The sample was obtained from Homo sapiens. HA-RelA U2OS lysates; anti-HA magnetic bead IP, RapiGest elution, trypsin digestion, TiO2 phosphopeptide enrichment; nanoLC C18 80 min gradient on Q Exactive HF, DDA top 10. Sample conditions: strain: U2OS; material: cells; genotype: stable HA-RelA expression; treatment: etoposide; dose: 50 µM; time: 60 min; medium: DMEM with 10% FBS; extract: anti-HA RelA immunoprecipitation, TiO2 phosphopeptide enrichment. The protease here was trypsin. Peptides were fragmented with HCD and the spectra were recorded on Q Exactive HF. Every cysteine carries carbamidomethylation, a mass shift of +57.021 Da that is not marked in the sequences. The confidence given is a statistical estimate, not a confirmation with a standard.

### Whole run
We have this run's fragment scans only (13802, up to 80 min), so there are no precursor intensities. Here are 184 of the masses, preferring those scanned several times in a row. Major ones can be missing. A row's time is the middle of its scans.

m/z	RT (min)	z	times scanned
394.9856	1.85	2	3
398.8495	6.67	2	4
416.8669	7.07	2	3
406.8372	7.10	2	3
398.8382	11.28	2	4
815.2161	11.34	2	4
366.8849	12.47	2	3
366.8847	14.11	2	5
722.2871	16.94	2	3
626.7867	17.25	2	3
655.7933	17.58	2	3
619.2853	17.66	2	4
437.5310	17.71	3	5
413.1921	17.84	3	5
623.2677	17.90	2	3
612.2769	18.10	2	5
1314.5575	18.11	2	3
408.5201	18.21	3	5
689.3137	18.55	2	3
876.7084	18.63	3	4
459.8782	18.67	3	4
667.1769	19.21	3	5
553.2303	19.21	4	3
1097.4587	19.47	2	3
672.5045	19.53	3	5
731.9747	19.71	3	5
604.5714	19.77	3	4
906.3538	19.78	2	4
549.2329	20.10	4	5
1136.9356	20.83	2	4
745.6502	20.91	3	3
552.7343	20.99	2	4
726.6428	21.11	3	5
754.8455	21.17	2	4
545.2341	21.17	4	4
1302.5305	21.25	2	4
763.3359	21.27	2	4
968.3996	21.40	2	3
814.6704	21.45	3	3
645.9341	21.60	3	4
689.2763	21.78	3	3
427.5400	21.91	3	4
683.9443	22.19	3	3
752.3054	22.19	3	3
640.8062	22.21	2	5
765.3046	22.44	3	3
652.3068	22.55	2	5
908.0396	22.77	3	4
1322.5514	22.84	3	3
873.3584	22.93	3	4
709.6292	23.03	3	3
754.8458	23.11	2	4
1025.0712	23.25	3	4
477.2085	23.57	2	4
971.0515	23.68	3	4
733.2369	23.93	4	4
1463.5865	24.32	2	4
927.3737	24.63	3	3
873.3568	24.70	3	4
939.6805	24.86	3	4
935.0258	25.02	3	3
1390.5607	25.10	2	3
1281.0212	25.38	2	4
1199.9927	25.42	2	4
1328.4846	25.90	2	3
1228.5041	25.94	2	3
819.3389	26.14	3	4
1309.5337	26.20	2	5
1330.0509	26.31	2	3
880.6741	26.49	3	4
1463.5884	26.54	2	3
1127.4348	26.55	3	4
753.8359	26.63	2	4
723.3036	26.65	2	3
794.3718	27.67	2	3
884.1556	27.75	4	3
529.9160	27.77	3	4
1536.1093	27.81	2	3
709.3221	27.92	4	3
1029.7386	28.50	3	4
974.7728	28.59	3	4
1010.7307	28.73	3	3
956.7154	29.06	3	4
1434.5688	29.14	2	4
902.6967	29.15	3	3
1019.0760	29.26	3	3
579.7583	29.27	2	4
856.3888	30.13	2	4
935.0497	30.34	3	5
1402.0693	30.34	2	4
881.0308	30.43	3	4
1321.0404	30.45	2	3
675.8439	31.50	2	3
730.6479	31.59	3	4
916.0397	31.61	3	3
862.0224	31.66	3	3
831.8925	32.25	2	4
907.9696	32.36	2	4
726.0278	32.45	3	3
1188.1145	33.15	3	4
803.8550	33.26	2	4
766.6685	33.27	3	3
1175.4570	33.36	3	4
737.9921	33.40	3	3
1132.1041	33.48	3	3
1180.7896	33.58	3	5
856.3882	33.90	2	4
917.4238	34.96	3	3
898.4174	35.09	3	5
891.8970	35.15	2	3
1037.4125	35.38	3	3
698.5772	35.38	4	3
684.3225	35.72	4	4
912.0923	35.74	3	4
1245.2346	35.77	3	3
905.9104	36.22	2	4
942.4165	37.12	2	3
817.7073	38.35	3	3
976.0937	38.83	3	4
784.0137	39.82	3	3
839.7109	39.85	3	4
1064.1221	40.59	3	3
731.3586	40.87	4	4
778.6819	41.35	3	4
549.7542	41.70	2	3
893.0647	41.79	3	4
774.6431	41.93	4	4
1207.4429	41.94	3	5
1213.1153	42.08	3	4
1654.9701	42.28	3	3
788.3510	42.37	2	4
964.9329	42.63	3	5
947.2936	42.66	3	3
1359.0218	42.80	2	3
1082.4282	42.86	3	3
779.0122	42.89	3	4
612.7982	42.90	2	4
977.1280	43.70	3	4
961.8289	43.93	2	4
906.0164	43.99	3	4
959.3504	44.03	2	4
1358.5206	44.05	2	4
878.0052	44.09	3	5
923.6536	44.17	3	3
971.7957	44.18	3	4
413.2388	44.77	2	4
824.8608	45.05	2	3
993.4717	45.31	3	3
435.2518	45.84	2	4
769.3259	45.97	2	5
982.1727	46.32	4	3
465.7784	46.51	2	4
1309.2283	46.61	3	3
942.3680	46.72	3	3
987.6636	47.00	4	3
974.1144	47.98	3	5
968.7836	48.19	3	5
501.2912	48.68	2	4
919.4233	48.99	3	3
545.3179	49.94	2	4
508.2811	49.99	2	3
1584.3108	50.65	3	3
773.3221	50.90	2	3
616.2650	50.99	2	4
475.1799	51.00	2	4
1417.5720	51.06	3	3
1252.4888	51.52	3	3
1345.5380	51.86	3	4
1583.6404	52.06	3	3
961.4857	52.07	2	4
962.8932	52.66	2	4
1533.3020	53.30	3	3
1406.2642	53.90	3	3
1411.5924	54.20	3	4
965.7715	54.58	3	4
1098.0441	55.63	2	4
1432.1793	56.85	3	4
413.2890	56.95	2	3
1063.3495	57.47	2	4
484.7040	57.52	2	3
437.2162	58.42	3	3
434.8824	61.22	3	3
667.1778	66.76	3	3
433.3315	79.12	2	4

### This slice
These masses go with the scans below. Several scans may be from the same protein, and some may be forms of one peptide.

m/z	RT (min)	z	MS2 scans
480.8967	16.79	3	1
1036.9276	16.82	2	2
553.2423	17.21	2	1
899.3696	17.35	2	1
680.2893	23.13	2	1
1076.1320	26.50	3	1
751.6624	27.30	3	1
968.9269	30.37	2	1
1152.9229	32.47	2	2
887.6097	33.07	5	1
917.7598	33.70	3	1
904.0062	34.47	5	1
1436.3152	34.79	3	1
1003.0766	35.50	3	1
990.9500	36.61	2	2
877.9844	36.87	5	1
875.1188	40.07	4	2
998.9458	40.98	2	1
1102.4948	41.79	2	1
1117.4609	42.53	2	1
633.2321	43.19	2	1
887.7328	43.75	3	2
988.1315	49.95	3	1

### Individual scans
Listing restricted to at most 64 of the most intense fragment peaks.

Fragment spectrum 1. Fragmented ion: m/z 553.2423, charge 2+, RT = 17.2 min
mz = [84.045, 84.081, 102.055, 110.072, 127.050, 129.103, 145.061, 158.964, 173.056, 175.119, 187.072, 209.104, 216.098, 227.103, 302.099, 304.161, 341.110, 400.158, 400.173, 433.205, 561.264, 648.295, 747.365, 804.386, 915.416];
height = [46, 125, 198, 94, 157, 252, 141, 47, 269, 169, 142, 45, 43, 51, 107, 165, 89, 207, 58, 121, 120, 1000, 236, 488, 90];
Fragment ions: y1 +R (175.12); y2 +E (304.16); y3 +E (433.21); y4 +Q (561.26); y5 +S (648.30); y6 +V (747.37); y7 +G (804.39); b2 +GD (173.06); b3 +E (302.10); y8-H2O (915.42); b4-H2O (341.11); a2 (145.06); int. EG (187.07); int. SQ (216.10); E-H2O immonium (84.05); E immonium (102.06)
Peptide matches:
* GDEGVSQEER: very high
From: Isoform 2 of NF-kappa-B inhibitor beta (NFKBIB, Q15653-2)

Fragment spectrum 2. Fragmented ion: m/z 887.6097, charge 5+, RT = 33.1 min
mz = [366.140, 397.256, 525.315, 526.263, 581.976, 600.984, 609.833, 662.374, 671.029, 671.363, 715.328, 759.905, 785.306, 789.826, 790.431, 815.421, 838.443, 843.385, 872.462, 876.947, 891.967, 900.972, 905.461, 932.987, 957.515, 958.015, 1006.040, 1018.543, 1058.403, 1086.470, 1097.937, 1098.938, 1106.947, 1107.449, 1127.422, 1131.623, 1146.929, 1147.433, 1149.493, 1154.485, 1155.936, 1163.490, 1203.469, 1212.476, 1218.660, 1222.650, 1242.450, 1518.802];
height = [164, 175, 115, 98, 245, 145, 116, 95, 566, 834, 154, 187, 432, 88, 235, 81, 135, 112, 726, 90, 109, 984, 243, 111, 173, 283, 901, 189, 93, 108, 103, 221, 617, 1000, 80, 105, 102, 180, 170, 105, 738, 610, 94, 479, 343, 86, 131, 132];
Fragment ions: y3 +HLK (397.26); y4 +Q (525.32); y5 +H (662.37); y6 +Q (790.43); y7 +D (905.46); y8 +L (1018.54); y9 +L (1131.62); y10 +S (1218.66); y10++ (609.83); y13 +SNV (1518.80); y13++ (759.91); y15++ +PQ (872.46); y15+++ (581.98); y16++ +G (900.97); y16+++ (600.98); y17++ +L (957.52); y18++ +P (1006.04); y18+++ (671.03); b7 (715.33); b8 +Q (843.39); b10 +QD (1086.47); b21++ (1155.94); b22++ +I (1212.48); y14-NH3++ (815.42); y16-H2O++ (891.97); b21-H3PO4++ (1106.95); b21-H2O++ (1146.93); b21-NH3++ (1147.43); b22-H3PO4++ (1163.49); b22-H2O++ (1203.47); int. PQSNV (526.26); y18+++ iso1 (671.36); y17++ iso1 (958.02); b21-H3PO4++ iso1 (1107.45)
Peptide matches:
* KGAAEEEQQDS[Phospho]GSEPRGDEDDIPLGPQSNVSLLDQHQHLK: low
* KGAAEEEQQDSGS[Phospho]EPRGDEDDIPLGPQSNVSLLDQHQHLK: low
From: Probable ATP-dependent RNA helicase DDX41 (DDX41, Q9UJV9)

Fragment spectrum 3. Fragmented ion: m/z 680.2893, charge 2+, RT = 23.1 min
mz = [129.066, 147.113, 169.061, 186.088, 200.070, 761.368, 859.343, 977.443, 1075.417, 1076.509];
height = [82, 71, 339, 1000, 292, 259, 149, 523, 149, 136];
Fragment ions: y1 +K (147.11); y7 (859.34); y9 +SE (1075.42); b2 +GQ (186.09); y7-H3PO4 (761.37); y9-H3PO4 (977.44); y10-H3PO4 (1076.51); b2-NH3 (169.06)
Peptide matches:
* GQVSESEDS[Phospho]ITK: low
* GQVSES[Phospho]EDSITK: very low
* GQVSESEDSIT[Phospho]K: very low
From: Chromosome-associated kinesin KIF4A (KIF4A, O95239)

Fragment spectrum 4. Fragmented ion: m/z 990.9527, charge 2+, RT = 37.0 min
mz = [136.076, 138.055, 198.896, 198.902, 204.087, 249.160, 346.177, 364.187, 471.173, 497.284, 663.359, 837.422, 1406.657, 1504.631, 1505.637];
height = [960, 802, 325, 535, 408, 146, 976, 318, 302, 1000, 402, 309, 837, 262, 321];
Fragment ions: y4 (497.28); y13 (1504.63); b3 +ISY (364.19); y6-H3PO4 (663.36); y8-H3PO4 (837.42); y13-H3PO4 (1406.66); b3-H2O (346.18); int. PDEE (471.17); Y immonium (136.08); y13 iso1 (1505.64)
Peptide matches:
* ISYIPDEEVSSPS[Phospho]PPQR: high
From: Insulin-like growth factor 2 mRNA-binding protein 2 (IGF2BP2, Q9Y6M1)

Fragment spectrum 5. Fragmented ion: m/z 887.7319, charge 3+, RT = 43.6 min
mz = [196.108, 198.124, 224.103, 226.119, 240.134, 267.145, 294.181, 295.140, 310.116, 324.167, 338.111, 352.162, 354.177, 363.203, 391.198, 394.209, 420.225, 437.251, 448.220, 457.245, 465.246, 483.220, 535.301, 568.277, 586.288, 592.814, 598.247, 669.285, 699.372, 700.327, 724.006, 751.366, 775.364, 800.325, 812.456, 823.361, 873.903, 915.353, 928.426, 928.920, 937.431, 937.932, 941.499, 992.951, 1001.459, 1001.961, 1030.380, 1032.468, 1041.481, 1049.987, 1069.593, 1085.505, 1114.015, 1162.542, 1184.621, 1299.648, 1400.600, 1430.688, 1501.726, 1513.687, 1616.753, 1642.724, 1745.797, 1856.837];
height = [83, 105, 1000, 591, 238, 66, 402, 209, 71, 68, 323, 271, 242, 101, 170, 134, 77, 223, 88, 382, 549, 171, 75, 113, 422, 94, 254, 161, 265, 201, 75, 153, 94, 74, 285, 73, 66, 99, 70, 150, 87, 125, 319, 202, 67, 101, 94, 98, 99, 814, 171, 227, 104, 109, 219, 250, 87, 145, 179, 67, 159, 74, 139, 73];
Fragment ions: nothing assigned
Peptide matches: unassigned

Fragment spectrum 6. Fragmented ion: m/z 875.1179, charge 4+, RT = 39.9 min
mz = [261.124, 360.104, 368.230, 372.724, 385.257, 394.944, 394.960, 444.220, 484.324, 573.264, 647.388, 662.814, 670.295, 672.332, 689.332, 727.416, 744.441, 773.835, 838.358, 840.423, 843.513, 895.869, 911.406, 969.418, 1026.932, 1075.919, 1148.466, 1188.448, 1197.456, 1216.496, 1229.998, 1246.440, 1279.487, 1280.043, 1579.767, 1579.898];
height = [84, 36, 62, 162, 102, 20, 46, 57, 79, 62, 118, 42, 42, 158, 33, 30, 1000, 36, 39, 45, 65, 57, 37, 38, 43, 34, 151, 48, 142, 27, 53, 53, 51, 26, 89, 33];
Fragment ions: y3 +PLR (385.26); y4 +V (484.32); y5 +Y (647.39); y6 +P (744.44); y6++ (372.72); y7 +V (843.51); b4 (444.22); b5 +E (573.26); b6 +V (672.33); b8 +PA (840.42); b22++ (1246.44); y3-NH3 (368.23); y6-NH3 (727.42); b15-H3PO4++ (773.84); b16-H3PO4++ (838.36); b17-H3PO4++ (895.87); b22-H3PO4++ (1197.46); int. PY (261.12); int. DED (360.10)
Peptide matches:
* ARTDEVPAGGS[Phospho]RS[Phospho]EAEDEDDEDYVPYVPLR: high
From: Probable ATP-dependent RNA helicase DDX41 (DDX41, Q9UJV9)

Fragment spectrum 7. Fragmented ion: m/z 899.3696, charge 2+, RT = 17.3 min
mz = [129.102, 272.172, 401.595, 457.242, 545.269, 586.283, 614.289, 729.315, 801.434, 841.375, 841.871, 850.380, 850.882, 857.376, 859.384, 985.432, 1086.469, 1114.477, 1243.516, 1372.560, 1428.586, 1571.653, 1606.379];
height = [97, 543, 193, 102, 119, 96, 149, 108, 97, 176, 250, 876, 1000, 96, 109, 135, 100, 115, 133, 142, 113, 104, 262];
Fragment ions: y2 +PR (272.17); y5 +GSE (545.27); b5 (457.24); b6 +E (586.28); b10 (1086.47); y6-H3PO4 (614.29); y7-H3PO4 (729.32); y8-H3PO4 (857.38); y9-H3PO4 (985.43); y10-H3PO4 (1114.48); y11-H3PO4 (1243.52); y12-H3PO4 (1372.56); y15-H3PO4 (1571.65); b14-H3PO4 (1428.59); prec-H3PO4++ (850.38); prec-H3PO4++ iso1 (850.88)
Peptide matches:
* KGAAEEEQQDS[Phospho]GSEPR: high
* KGAAEEEQQDSGS[Phospho]EPR: very low
From: Probable ATP-dependent RNA helicase DDX41 (DDX41, Q9UJV9)

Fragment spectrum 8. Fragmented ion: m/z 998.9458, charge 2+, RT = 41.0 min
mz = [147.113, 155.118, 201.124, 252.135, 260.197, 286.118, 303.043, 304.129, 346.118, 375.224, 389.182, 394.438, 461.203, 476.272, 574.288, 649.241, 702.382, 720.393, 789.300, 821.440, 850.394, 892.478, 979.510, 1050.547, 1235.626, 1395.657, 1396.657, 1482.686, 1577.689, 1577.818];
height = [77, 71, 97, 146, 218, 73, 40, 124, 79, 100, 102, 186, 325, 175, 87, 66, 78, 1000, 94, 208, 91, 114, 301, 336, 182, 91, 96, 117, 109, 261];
Fragment ions: y1 +K (147.11); y2 +I (260.20); y3 +D (375.22); y4 +T (476.27); y6 +PF (720.39); y7 +T (821.44); y8 +A (892.48); y9 +S (979.51); y10 +A (1050.55); y12 +GQ (1235.63); y13 +C (1395.66); y14 +S (1482.69); b2 +LS (201.12); y6-H2O (702.38); int. CGQ (346.12); int. PFTD (461.20); int. PFTDI (574.29); y13 iso1 (1396.66)
Peptide matches:
* LSS[Phospho]FSCGQASATPFTDIK: moderate
* LS[Phospho]SFSCGQASATPFTDIK: very low
From: Maternal embryonic leucine zipper kinase (MELK, Q14680)

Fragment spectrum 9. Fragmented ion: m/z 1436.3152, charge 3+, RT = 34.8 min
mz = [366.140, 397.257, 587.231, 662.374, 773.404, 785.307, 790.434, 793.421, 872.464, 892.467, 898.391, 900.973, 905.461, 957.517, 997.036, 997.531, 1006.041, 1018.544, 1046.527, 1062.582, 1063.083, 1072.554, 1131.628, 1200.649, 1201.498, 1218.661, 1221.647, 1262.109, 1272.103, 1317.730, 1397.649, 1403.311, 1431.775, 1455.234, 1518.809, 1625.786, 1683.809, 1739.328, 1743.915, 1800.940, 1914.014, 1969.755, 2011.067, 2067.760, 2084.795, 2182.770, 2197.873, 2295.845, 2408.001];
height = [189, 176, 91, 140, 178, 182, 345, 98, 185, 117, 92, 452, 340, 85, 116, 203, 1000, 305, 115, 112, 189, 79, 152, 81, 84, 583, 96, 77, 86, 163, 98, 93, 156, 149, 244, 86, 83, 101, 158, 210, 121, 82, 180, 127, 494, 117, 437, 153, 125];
Fragment ions: y3 +HLK (397.26); y5 +HQ (662.37); y6 +Q (790.43); y7 +D (905.46); y8 +L (1018.54); y9 +L (1131.63); y10 +S (1218.66); y11 +V (1317.73); y12 +N (1431.78); y13 +S (1518.81); y15 +PQ (1743.92); y15++ (872.46); y16 +G (1800.94); y16++ (900.97); y17 +L (1914.01); y17++ (957.52); y18 +P (2011.07); y18++ (1006.04); y19++ +I (1062.58); b6 (587.23); b19 (2067.76); b20 +D (2182.77); b21 +I (2295.85); y6-NH3 (773.40); y10-H2O (1200.65); y16-NH3++ (892.47); y18-H2O++ (997.04); y18-NH3++ (997.53); y30-H3PO4++ (1625.79); b19-H3PO4 (1969.76); b20-H3PO4 (2084.80); b21-H3PO4 (2197.87); b23-H3PO4 (2408.00); prec-H3PO4+++ (1403.31); y19++ iso1 (1063.08)
Peptide matches:
* GAAEEEQQDS[Phospho]GSEPRGDEDDIPLGPQSNVSLLDQHQHLK as its M+1 isotope: low
* GAAEEEQQDSGS[Phospho]EPRGDEDDIPLGPQSNVSLLDQHQHLK as its M+1 isotope: low
From: Probable ATP-dependent RNA helicase DDX41 (DDX41, Q9UJV9)

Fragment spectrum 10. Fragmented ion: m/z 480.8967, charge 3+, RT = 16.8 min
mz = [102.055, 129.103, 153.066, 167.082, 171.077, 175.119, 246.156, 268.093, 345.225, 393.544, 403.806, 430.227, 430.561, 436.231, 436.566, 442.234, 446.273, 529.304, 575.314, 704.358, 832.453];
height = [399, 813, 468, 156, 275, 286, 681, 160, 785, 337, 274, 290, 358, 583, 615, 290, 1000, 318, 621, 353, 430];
Fragment ions: y1 +R (175.12); y2 +A (246.16); y3 +V (345.23); y4 +T (446.27); y5 +E (575.31); y6 +E (704.36); y7 +K (832.45); y9++ +PK (529.30); a1 (102.06)
Peptide matches:
* ESS[Phospho]PKKEETVAR: high
* ES[Phospho]SPKKEETVAR: very low
From: Male-specific lethal 1 homolog (MSL1, Q68DK7)

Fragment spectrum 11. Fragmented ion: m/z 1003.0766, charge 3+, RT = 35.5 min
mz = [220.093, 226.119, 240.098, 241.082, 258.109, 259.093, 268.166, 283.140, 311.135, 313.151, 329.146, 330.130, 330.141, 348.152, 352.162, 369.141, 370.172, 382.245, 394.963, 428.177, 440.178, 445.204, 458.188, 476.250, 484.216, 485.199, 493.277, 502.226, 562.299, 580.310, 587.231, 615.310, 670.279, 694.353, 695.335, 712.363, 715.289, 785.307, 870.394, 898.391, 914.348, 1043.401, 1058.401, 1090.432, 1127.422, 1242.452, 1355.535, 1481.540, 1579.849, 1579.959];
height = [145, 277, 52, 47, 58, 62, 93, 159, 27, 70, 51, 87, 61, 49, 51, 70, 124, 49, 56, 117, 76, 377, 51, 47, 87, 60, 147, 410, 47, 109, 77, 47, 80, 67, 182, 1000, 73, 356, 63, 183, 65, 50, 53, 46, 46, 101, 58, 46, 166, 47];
Fragment ions: y2 +SN (220.09); y3 +Q (348.15); y4 +P (445.20); y5 +G (502.23); y6 +L (615.31); y7 +P (712.36); b4 (329.15); b5 +E (458.19); b6 +E (587.23); b7 +Q (715.29); y3-H2O (330.14); y4-NH3 (428.18); y5-H2O (484.22); y5-NH3 (485.20); y7-H2O (694.35); y7-NH3 (695.34); b4-H2O (311.14); b5-H2O (440.18); int. PQ (226.12); int. EQ-H2O (240.10); int. EE-H2O (241.08); int. EQ (258.11); int. EE (259.09); int. PLG (268.17); int. GPQ (283.14); int. PQS (313.15); int. AEE (330.13); int. GPQS (370.17); int. PLGPQ (493.28); int. PLGPQS (580.31); int. PRGDED (670.28)
Peptide matches:
* GAAEEEQQDSGS[Phospho]EPRGDEDDIPLGPQSN: low
* GAAEEEQQDS[Phospho]GSEPRGDEDDIPLGPQSN: low
From: Probable ATP-dependent RNA helicase DDX41 (DDX41, Q9UJV9)

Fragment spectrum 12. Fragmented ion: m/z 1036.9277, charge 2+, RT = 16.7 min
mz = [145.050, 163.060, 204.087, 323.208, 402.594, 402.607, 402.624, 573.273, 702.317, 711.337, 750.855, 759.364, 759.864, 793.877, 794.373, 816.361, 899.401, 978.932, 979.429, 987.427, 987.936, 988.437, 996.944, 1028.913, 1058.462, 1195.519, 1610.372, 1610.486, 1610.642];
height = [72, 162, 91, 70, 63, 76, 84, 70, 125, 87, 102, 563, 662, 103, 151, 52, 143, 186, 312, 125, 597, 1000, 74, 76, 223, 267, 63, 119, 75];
Fragment ions: y5 (573.27); y6 +E (702.32); y7 +N (816.36); y9 +GN (987.43); y10 +A (1058.46); y11 +H (1195.52); y14++ +PPK (759.36); y14-NH3++ (750.86); y15-H3PO4++ (793.88); prec-H3PO4++ (987.94); int. PPK (323.21); y14++ iso1 (759.86); y15-H3PO4++ iso1 (794.37); prec-H3PO4++ iso1 (988.44)
Peptide matches:
* GSEDS[Phospho]PPKHAGNNESHSSR: high
From: Phosphatidylserine synthase 1 (PTDSS1, P48651)

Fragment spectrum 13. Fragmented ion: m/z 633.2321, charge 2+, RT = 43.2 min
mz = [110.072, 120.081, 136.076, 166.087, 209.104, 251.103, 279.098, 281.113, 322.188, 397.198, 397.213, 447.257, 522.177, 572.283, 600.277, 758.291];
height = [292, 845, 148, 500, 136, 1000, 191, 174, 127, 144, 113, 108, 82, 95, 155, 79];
Fragment ions: y1 +F (166.09); y2 +D (281.11); b2 +DY (279.10); b5 +LAH (600.28); a2 (251.10); a5 (572.28); int. AH (209.10); int. LAH (322.19); H immonium (110.07); F immonium (120.08); Y immonium (136.08)
Peptide matches:
* DYLAHSS[Phospho]MDF: low
* DYLAHS[Phospho]SMDF: low
From: Probable ATP-dependent RNA helicase DDX41 (DDX41, Q9UJV9)

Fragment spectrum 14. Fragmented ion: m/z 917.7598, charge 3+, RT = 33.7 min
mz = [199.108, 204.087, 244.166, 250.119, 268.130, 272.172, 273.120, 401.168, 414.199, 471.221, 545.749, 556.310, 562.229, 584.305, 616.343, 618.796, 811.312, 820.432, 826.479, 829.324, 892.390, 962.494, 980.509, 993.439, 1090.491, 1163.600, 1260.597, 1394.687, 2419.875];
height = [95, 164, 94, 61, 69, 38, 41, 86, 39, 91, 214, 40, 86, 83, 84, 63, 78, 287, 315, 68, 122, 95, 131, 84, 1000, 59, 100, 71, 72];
Fragment ions: y2 +PK (244.17); y8 (892.39); y9 +T (993.44); y10 +P (1090.49); y10++ (545.75); y12 +GI (1260.60); b5-H2O (562.23); b11-H3PO4 (980.51); int. PT (199.11); int. SQG (273.12); int. PTSD (401.17); int. PTSQ (414.20); int. PTSQG (471.22); int. PTSQGI (584.31)
Peptide matches:
* TLS[Phospho]PTPASATAPTSQGIPTSDEESTPK: low
* TLSPT[Phospho]PASATAPTSQGIPTSDEESTPK: very low
* T[Phospho]LSPTPASATAPTSQGIPTSDEESTPK: very low
From: Inner centromere protein (INCENP, Q9NQS7), if the peptide is right

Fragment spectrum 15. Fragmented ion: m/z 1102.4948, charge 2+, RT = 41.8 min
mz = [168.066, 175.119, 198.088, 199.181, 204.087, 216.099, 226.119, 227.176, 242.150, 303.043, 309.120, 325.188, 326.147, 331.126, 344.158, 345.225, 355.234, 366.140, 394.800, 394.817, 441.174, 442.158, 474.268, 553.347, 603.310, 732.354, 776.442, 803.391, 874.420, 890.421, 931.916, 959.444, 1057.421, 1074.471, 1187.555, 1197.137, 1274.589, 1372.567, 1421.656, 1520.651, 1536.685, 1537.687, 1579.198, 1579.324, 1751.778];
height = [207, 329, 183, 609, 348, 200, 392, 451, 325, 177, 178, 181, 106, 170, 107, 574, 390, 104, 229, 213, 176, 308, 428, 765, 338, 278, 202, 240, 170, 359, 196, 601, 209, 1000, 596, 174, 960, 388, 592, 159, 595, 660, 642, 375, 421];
Fragment ions: y1 +R (175.12); y3 +GL (345.23); y4 +E (474.27); y5 +E (603.31); y6 +E (732.35); y7 +A (803.39); y8 +S (890.42); y9 +S[Phospho] (1057.42); y12 +SLD (1372.57); b2 +IL (227.18); b3 +Q (355.23); y9-H3PO4 (959.44); y10-H3PO4 (1074.47); y11-H3PO4 (1187.56); y12-H3PO4 (1274.59); y13-H3PO4 (1421.66); y14-H3PO4 (1536.69); y16-H3PO4 (1751.78); a2 (199.18); int. QS-H2O (198.09); int. QS (216.10); int. LQ (242.15); int. QSQ-H2O (326.15); int. SQD (331.13); int. QSQ (344.16); y14-H3PO4 iso1 (1537.69)
Peptide matches:
* ILQSQDFSLDS[Phospho]SAEEEGLR: high
* ILQSQDFSLDSS[Phospho]AEEEGLR: very low
From: EEIG family member 2 (EEIG2, Q5T8I3)

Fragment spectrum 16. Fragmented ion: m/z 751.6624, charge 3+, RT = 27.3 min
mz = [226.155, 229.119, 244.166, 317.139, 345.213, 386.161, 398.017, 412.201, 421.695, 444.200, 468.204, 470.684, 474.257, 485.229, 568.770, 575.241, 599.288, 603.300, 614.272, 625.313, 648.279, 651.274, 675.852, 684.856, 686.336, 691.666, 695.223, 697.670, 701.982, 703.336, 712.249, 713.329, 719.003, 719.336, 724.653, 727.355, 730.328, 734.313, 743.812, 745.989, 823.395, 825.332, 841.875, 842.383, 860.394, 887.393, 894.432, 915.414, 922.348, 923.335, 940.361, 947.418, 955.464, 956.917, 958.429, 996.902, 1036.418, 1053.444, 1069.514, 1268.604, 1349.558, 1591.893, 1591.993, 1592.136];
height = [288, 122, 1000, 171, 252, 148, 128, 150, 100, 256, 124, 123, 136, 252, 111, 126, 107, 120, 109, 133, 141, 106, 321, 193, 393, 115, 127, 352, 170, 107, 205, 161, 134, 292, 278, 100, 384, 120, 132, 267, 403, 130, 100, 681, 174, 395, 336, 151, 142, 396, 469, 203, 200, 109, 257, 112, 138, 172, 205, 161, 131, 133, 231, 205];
Fragment ions: y2 +PK (244.17); y3 +T (345.21); y4 +E (474.26); y5 +E (603.30); y7 +HM[Oxidation] (887.39); y7++ (444.20); y8 +A (958.43); b2 +CR (317.14); b5 +S[Phospho]VE (712.25); b6 +L (825.33); b7 +D (940.36); b7++ (470.68); b8 +L (1053.44); b10++ +NQ (648.28); y2-H2O (226.16); y4-NH3++ (229.12); y6-CH4SO (686.34); y7-CH4SO (823.40); y7-CH4SO++ (412.20); y8-CH4SO (894.43); b3-H3PO4 (386.16); b4-H3PO4 (485.23); b5-H3PO4 (614.27); b5-NH3 (695.22); b6-H3PO4 (727.36); b7-H3PO4 (842.38); b7-H2O (922.35); b7-NH3 (923.34); b7-H3PO4++ (421.70); b8-H3PO4 (955.46); b8-NH3 (1036.42); b9-H3PO4 (1069.51); b9-H2O++ (575.24); b10-H3PO4++ (599.29); b11-H3PO4 (1268.60); b11-NH3 (1349.56); b12-H3PO4++ (703.34); b12-NH3++ (743.81); b16-NH3++ (996.90); prec-H3PO4+++ (719.00); prec-CH4SO+++ (730.33); prec-NH3+++ (745.99); prec-H3PO4+++ iso1 (719.34)
Peptide matches:
* CRS[Phospho]VELDLNQAHM[Oxidation]EETPK: very high
From: Maternal embryonic leucine zipper kinase (MELK, Q14680)

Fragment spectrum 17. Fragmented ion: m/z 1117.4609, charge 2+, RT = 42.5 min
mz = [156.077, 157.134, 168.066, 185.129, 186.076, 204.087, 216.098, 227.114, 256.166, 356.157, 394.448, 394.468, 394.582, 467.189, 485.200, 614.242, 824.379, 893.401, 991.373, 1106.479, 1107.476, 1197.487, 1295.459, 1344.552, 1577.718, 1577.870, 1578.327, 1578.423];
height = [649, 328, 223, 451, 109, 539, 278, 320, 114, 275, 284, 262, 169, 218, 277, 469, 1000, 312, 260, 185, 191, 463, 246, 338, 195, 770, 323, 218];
Fragment ions: y1 +H (156.08); y2 +A (227.11); y3 +E (356.16); y4 +E (485.20); y5 +E (614.24); y7 +PI (824.38); y8 +S[Phospho] (991.37); y11 +SGC (1295.46); b2 +AL (185.13); b3 +A (256.17); y4-H2O (467.19); y8-H3PO4 (893.40); y11-H3PO4 (1197.49); y12-H3PO4 (1344.55); a2 (157.13); int. NT (216.10)
Peptide matches:
* ALASNTSFFSGCS[Phospho]PIEEEAH: very high
From: Chromosome-associated kinesin KIF4A (KIF4A, O95239) (or a close relative)

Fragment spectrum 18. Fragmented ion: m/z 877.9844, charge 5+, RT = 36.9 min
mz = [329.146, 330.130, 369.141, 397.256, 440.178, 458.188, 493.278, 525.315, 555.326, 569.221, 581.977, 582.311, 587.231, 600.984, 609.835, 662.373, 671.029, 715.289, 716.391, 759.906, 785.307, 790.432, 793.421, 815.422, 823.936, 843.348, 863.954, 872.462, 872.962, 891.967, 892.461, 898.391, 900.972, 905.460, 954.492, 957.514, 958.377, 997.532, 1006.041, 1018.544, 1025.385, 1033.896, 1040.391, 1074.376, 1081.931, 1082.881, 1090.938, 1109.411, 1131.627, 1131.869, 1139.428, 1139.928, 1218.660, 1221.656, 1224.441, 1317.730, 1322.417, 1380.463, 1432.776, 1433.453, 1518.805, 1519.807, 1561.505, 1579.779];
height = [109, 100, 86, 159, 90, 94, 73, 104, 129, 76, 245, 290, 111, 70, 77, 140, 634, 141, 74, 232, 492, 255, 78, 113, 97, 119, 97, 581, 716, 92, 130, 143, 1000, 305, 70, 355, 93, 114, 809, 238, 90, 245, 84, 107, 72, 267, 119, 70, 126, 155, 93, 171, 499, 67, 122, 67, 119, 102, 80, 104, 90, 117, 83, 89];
Fragment ions: y3 +HLK (397.26); y4 +Q (525.32); y5 +H (662.37); y6 +Q (790.43); y7 +D (905.46); y8 +L (1018.54); y9 +L (1131.63); y10 +S (1218.66); y10++ (609.84); y11 +V (1317.73); y12++ +N (716.39); y13 +S (1518.81); y13++ (759.91); y14++ +Q (823.94); y15++ +P (872.46); y15+++ (581.98); y16++ +G (900.97); y16+++ (600.98); y17++ +L (957.51); y18++ +P (1006.04); y18+++ (671.03); b4 (329.15); b5 +E (458.19); b6 +E (587.23); b7 +Q (715.29); b8 +Q (843.35); b9 +D (958.38); b20++ (1131.87); y14-NH3++ (815.42); y15-NH3++ (863.95); y16-H2O++ (891.97); y16-NH3++ (892.46); y18-NH3++ (997.53); b5-H2O (440.18); b6-H2O (569.22); b13-H3PO4 (1380.46); b20-H3PO4++ (1082.88); b21-H3PO4++ (1139.43); int. AEE (330.13); int. PLGPQ (493.28); y15+++ iso1 (582.31); y15++ iso1 (872.96); b21-H3PO4++ iso1 (1139.93); y13 iso1 (1519.81)
Peptide matches:
* GAAEEEQQDS[Phospho]GS[Phospho]EPRGDEDDIPLGPQSNVSLLDQHQHLK: very high
From: Probable ATP-dependent RNA helicase DDX41 (DDX41, Q9UJV9)

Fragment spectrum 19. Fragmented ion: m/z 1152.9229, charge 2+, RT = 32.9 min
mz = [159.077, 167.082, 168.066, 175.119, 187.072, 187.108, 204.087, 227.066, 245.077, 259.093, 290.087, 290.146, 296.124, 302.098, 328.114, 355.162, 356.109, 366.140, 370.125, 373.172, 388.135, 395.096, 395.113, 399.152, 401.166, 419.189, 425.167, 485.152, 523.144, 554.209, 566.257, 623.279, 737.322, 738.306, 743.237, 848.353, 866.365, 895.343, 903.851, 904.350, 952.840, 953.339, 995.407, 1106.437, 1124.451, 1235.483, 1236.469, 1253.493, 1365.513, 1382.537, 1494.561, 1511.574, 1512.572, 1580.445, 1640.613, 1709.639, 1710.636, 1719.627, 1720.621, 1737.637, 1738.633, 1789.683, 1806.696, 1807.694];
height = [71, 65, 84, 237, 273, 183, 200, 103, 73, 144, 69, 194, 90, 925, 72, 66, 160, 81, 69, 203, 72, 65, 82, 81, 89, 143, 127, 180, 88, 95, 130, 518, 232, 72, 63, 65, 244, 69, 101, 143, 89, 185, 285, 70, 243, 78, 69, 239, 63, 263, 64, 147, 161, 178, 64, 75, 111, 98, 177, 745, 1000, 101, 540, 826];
Fragment ions: y1 +R (175.12); y2 +D (290.15); y3 +E (419.19); y4 +F (566.26); y5 +G (623.28); y6 +N (737.32); y7 +E (866.37); y8 +E (995.41); y9 +E (1124.45); y10 +E (1253.49); y11 +E (1382.54); y12 +E (1511.57); y13 +E (1640.61); y15++ +PS[Phospho] (952.84); b2 +GE (187.07); b3 +D (302.10); b4 +V (401.17); y7-H2O (848.35); y9-H2O (1106.44); y10-H2O (1235.48); y10-NH3 (1236.47); y11-NH3 (1365.51); y12-NH3 (1494.56); y14-H3PO4 (1709.64); y15-H3PO4 (1806.70); y15-H3PO4++ (903.85); a2 (159.08); a4 (373.17); int. ED-H2O (227.07); int. ED (245.08); int. EE (259.09); int. EEE-H2O (370.13); int. EEE (388.14); int. PS[Phospho]EE (523.14); y15-H3PO4++ iso1 (904.35); y15++ iso1 (953.34); y12 iso1 (1512.57); y14-H3PO4 iso1 (1710.64); y15-H3PO4 iso1 (1807.69)
Peptide matches:
* GEDVPS[Phospho]EEEEEEENGFEDR: very high
From: RNA-binding protein NOB1 (NOB1, Q9ULX3)

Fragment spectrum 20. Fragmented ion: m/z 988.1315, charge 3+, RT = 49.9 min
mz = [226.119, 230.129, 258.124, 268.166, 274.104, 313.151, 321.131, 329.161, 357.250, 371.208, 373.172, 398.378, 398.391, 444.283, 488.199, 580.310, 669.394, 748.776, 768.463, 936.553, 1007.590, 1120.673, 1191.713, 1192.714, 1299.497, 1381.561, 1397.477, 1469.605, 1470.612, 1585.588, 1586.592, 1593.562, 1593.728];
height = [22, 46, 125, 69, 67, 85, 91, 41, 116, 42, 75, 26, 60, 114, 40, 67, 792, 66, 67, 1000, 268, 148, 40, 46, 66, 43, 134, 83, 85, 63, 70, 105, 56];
Fragment ions: y3 +PLK (357.25); y4 +S (444.28); y6 +PQ (669.39); y7 +V (768.46); y9 +PA (936.55); y10 +A (1007.59); y11 +L (1120.67); y12 +A (1191.71); b3 +SGE (274.10); b4 +V (373.17); b5 +D (488.20); b15 (1585.59); b13-H2O (1397.48); int. PQ (226.12); int. AW-CO (230.13); int. AW (258.12); int. PAV (268.17); int. PQS (313.15); int. AWA (329.16); int. WAL (371.21); int. PAVPQS (580.31); y12 iso1 (1192.71); b15 iso1 (1586.59)
Peptide matches:
* SGEVDATS[Phospho]DQEESVAWALAPAVPQSPLK: low
* SGEVDAT[Phospho]SDQEESVAWALAPAVPQSPLK: very low
* SGEVDATSDQEES[Phospho]VAWALAPAVPQSPLK: very low
From: Holliday junction recognition protein (HJURP, Q8NCD3)

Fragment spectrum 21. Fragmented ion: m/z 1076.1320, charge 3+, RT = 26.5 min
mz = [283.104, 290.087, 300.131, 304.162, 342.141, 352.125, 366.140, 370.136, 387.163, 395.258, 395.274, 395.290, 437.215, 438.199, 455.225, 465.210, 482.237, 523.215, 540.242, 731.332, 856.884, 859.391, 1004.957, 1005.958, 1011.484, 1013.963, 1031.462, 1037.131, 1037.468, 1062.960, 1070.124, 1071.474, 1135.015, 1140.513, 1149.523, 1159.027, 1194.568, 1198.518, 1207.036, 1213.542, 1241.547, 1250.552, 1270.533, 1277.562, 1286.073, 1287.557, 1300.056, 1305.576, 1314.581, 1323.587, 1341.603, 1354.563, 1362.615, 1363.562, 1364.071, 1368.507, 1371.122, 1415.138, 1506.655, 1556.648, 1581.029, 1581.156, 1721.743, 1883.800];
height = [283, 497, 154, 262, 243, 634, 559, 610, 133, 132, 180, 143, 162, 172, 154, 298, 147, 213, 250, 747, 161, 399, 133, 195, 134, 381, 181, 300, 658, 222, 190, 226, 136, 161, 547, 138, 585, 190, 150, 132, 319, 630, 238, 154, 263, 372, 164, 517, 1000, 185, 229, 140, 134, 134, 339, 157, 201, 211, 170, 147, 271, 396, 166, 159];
Fragment ions: y2 +ER (304.16); y6 (731.33); y7 +Q (859.39); y19++ (1062.96); y22++ +GVD (1198.52); y26++ (1363.56); b3 +QGN (300.13); b4 +S (387.16); y12-H3PO4 (1287.56); y12-NH3 (1368.51); y15-H3PO4 (1556.65); y16-H3PO4++ (856.88); y19-H3PO4++ (1013.96); y20-H3PO4++ (1071.47); y22-H3PO4++ (1149.52); y23-H3PO4++ (1207.04); y24-H3PO4++ (1250.55); y25-H3PO4++ (1286.07); y26-H3PO4++ (1314.58); y26-H2O++ (1354.56); y27-H3PO4++ (1371.12); b3-NH3 (283.10); b4-NH3 (370.14); b5-H2O (482.24); b6-NH3 (540.24); b21-NH3++ (1004.96); b24-H3PO4++ (1135.02); prec-NH3+++ (1070.12); y26++ iso1 (1364.07)
Peptide matches:
* QGNSLGASDGVDNTVRPGDQGSS[Phospho]SQPNSEER as its M+1 isotope: low
* QGNSLGASDGVDNTVRPGDQGSSS[Phospho]QPNSEER as its M+1 isotope: very low
* QGNSLGASDGVDNTVRPGDQGS[Phospho]SSQPNSEER as its M+1 isotope: very low
From: Holliday junction recognition protein (HJURP, Q8NCD3)

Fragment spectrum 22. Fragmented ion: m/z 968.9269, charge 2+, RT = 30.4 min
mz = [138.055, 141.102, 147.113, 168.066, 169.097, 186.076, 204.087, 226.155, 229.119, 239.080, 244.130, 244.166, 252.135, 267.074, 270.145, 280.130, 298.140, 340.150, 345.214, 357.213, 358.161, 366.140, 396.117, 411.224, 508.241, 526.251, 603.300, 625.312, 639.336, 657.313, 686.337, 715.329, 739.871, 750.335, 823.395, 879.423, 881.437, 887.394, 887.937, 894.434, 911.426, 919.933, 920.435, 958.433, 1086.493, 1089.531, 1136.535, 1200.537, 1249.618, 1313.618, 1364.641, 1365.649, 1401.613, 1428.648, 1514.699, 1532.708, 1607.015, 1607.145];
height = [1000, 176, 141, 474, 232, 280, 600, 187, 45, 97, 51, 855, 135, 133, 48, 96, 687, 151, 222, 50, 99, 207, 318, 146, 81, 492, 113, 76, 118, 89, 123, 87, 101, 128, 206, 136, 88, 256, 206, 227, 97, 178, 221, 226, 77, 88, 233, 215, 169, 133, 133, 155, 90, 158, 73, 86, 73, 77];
Relative to scan 16, this peptide measures about 316.13 Da lighter. The peaks in common include that scan's y2, y3, y5, y7 and y8. Moved by the same mass: scan 16's b5 to 396.12 (b3 here).
Fragment ions: y1 +K (147.11); y2 +P (244.17); y3 +T (345.21); y5 +EE (603.30); y6 +M[Oxidation] (750.34); y7 +H (887.39); y8 +A (958.43); y9 +Q (1086.49); y10 +N (1200.54); y11 +L (1313.62); y11++ (657.31); y12 +D (1428.65); b2 +S[Phospho]V (267.07); b3 +E (396.12); y2-H2O (226.16); y6-CH4SO (686.34); y7-CH4SO (823.40); y8-CH4SO (894.43); y10-CH4SO (1136.54); y11-CH4SO (1249.62); y11-CH4SO++ (625.31); y12-CH4SO (1364.64); b2-H3PO4 (169.10); b3-H3PO4 (298.14); b4-H3PO4 (411.22); b5-H3PO4 (526.25); b6-H3PO4 (639.34); b8-H3PO4 (881.44); b10-H3PO4 (1089.53); a2 (239.08); prec-H3PO4++ (919.93); int. VE (229.12); int. ELD-H2O (340.15); int. ELD (358.16); prec-H3PO4++ iso1 (920.44); y12-CH4SO iso1 (1365.65)
Peptide matches:
* S[Phospho]VELDLNQAHM[Oxidation]EETPK: very high
From: Maternal embryonic leucine zipper kinase (MELK, Q14680)

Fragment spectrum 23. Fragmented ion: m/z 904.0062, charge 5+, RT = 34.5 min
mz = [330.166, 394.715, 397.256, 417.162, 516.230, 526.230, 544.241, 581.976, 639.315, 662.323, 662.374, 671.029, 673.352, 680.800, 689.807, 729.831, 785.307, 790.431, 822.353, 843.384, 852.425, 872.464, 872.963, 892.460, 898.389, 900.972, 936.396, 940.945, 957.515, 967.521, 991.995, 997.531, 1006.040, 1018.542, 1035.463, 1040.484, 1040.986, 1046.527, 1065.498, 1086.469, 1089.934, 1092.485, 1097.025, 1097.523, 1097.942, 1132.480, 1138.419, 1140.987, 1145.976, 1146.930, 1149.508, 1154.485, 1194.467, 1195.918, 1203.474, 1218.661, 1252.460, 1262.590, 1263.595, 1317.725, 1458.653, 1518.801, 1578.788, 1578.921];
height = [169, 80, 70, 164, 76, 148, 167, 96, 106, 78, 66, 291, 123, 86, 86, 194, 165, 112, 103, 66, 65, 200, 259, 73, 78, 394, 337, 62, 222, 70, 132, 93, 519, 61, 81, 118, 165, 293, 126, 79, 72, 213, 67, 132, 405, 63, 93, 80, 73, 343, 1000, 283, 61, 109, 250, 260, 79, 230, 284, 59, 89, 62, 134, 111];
Fragment ions: y3 +HLK (397.26); y5 +HQ (662.37); y6 +Q (790.43); y8 +LD (1018.54); y10 +SL (1218.66); y11 +V (1317.73); y13 +SN (1518.80); y15++ +PQ (872.46); y15+++ (581.98); y16++ +G (900.97); y17++ +L (957.52); y18++ +P (1006.04); y18+++ (671.03); b8 (843.38); b10 +QD (1086.47); b21++ (1195.92); b22++ +I (1252.46); y16-NH3++ (892.46); y18-NH3++ (997.53); b21-H3PO4++ (1146.93); b22-H3PO4++ (1203.47); y15++ iso1 (872.96)
Peptide matches:
* KGAAEEEQQDS[Phospho]GS[Phospho]EPRGDEDDIPLGPQSNVSLLDQHQHLK as its M+2 isotope: high
From: Probable ATP-dependent RNA helicase DDX41 (DDX41, Q9UJV9)

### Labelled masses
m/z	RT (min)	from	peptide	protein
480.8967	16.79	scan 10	ESS[Phospho]PKKEETVAR (site uncertain)	MSL1
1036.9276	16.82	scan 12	GSEDS[Phospho]PPKHAGNNESHSSR	PTDSS1
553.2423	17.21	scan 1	GDEGVSQEER	NFKBIB
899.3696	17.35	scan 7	KGAAEEEQQDS[Phospho]GSEPR (site uncertain)	DDX41
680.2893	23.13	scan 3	GQVSESEDS[Phospho]ITK (site uncertain)	KIF4A
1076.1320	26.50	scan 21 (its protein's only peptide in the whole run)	QGNSLGASDGVDNTVRPGDQGSS[Phospho]SQPNSEER as its M+1 isotope (site uncertain)	HJURP (rests on one peptide)
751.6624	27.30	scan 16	CRS[Phospho]VELDLNQAHM[Oxidation]EETPK	MELK
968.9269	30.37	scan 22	S[Phospho]VELDLNQAHM[Oxidation]EETPK	MELK
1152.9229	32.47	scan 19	GEDVPS[Phospho]EEEEEEENGFEDR	NOB1
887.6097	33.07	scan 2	KGAAEEEQQDS[Phospho]GSEPRGDEDDIPLGPQSNVSLLDQHQHLK (site uncertain)	DDX41
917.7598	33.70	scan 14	TLS[Phospho]PTPASATAPTSQGIPTSDEESTPK (only a guess)	INCENP, if the peptide is right
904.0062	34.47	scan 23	KGAAEEEQQDS[Phospho]GS[Phospho]EPRGDEDDIPLGPQSNVSLLDQHQHLK as its M+2 isotope	DDX41
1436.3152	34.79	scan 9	GAAEEEQQDS[Phospho]GSEPRGDEDDIPLGPQSNVSLLDQHQHLK as its M+1 isotope (site uncertain)	DDX41
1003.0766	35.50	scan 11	GAAEEEQQDSGS[Phospho]EPRGDEDDIPLGPQSN (site uncertain)	DDX41
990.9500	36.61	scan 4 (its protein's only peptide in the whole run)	ISYIPDEEVSSPS[Phospho]PPQR	IGF2BP2 (rests on one peptide)
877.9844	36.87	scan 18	GAAEEEQQDS[Phospho]GS[Phospho]EPRGDEDDIPLGPQSNVSLLDQHQHLK	DDX41
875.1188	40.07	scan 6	ARTDEVPAGGS[Phospho]RS[Phospho]EAEDEDDEDYVPYVPLR	DDX41
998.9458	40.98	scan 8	LSS[Phospho]FSCGQASATPFTDIK (site uncertain)	MELK
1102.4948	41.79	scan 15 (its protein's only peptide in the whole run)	ILQSQDFSLDS[Phospho]SAEEEGLR (site uncertain)	EEIG2 (rests on one peptide)
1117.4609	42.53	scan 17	ALASNTSFFSGCS[Phospho]PIEEEAH	KIF4A (or a close relative)
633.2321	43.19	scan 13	DYLAHSS[Phospho]MDF (site uncertain)	DDX41
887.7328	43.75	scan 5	unknown	-
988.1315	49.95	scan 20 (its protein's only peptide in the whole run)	SGEVDATS[Phospho]DQEESVAWALAPAVPQSPLK (site uncertain)	HJURP (rests on one peptide)

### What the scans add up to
- Scans 2, 6, 7, 9, 11, 13, 18 and 23: 6 peptides of Probable ATP-dependent RNA helicase DDX41 (DDX41, Q9UJV9). These scans cover residues 11-40, 56-95 and 613-622 of its 622 residues.
- Scans 3 and 17: 2 peptides of Chromosome-associated kinesin KIF4A (KIF4A, O95239). These scans cover residues 807-818 and 1213-1232 of its 1232 residues. 1 of the peptides could also come from a close relative.
- Scans 8, 16 and 22: 3 peptides of Maternal embryonic leucine zipper kinase (MELK, Q14680). These scans cover residues 334-351 and 503-520 of its 651 residues.
- Scans 20 and 21: 2 peptides of Holliday junction recognition protein (HJURP, Q8NCD3). These scans cover residues 116-143 and 694-724 of its 748 residues.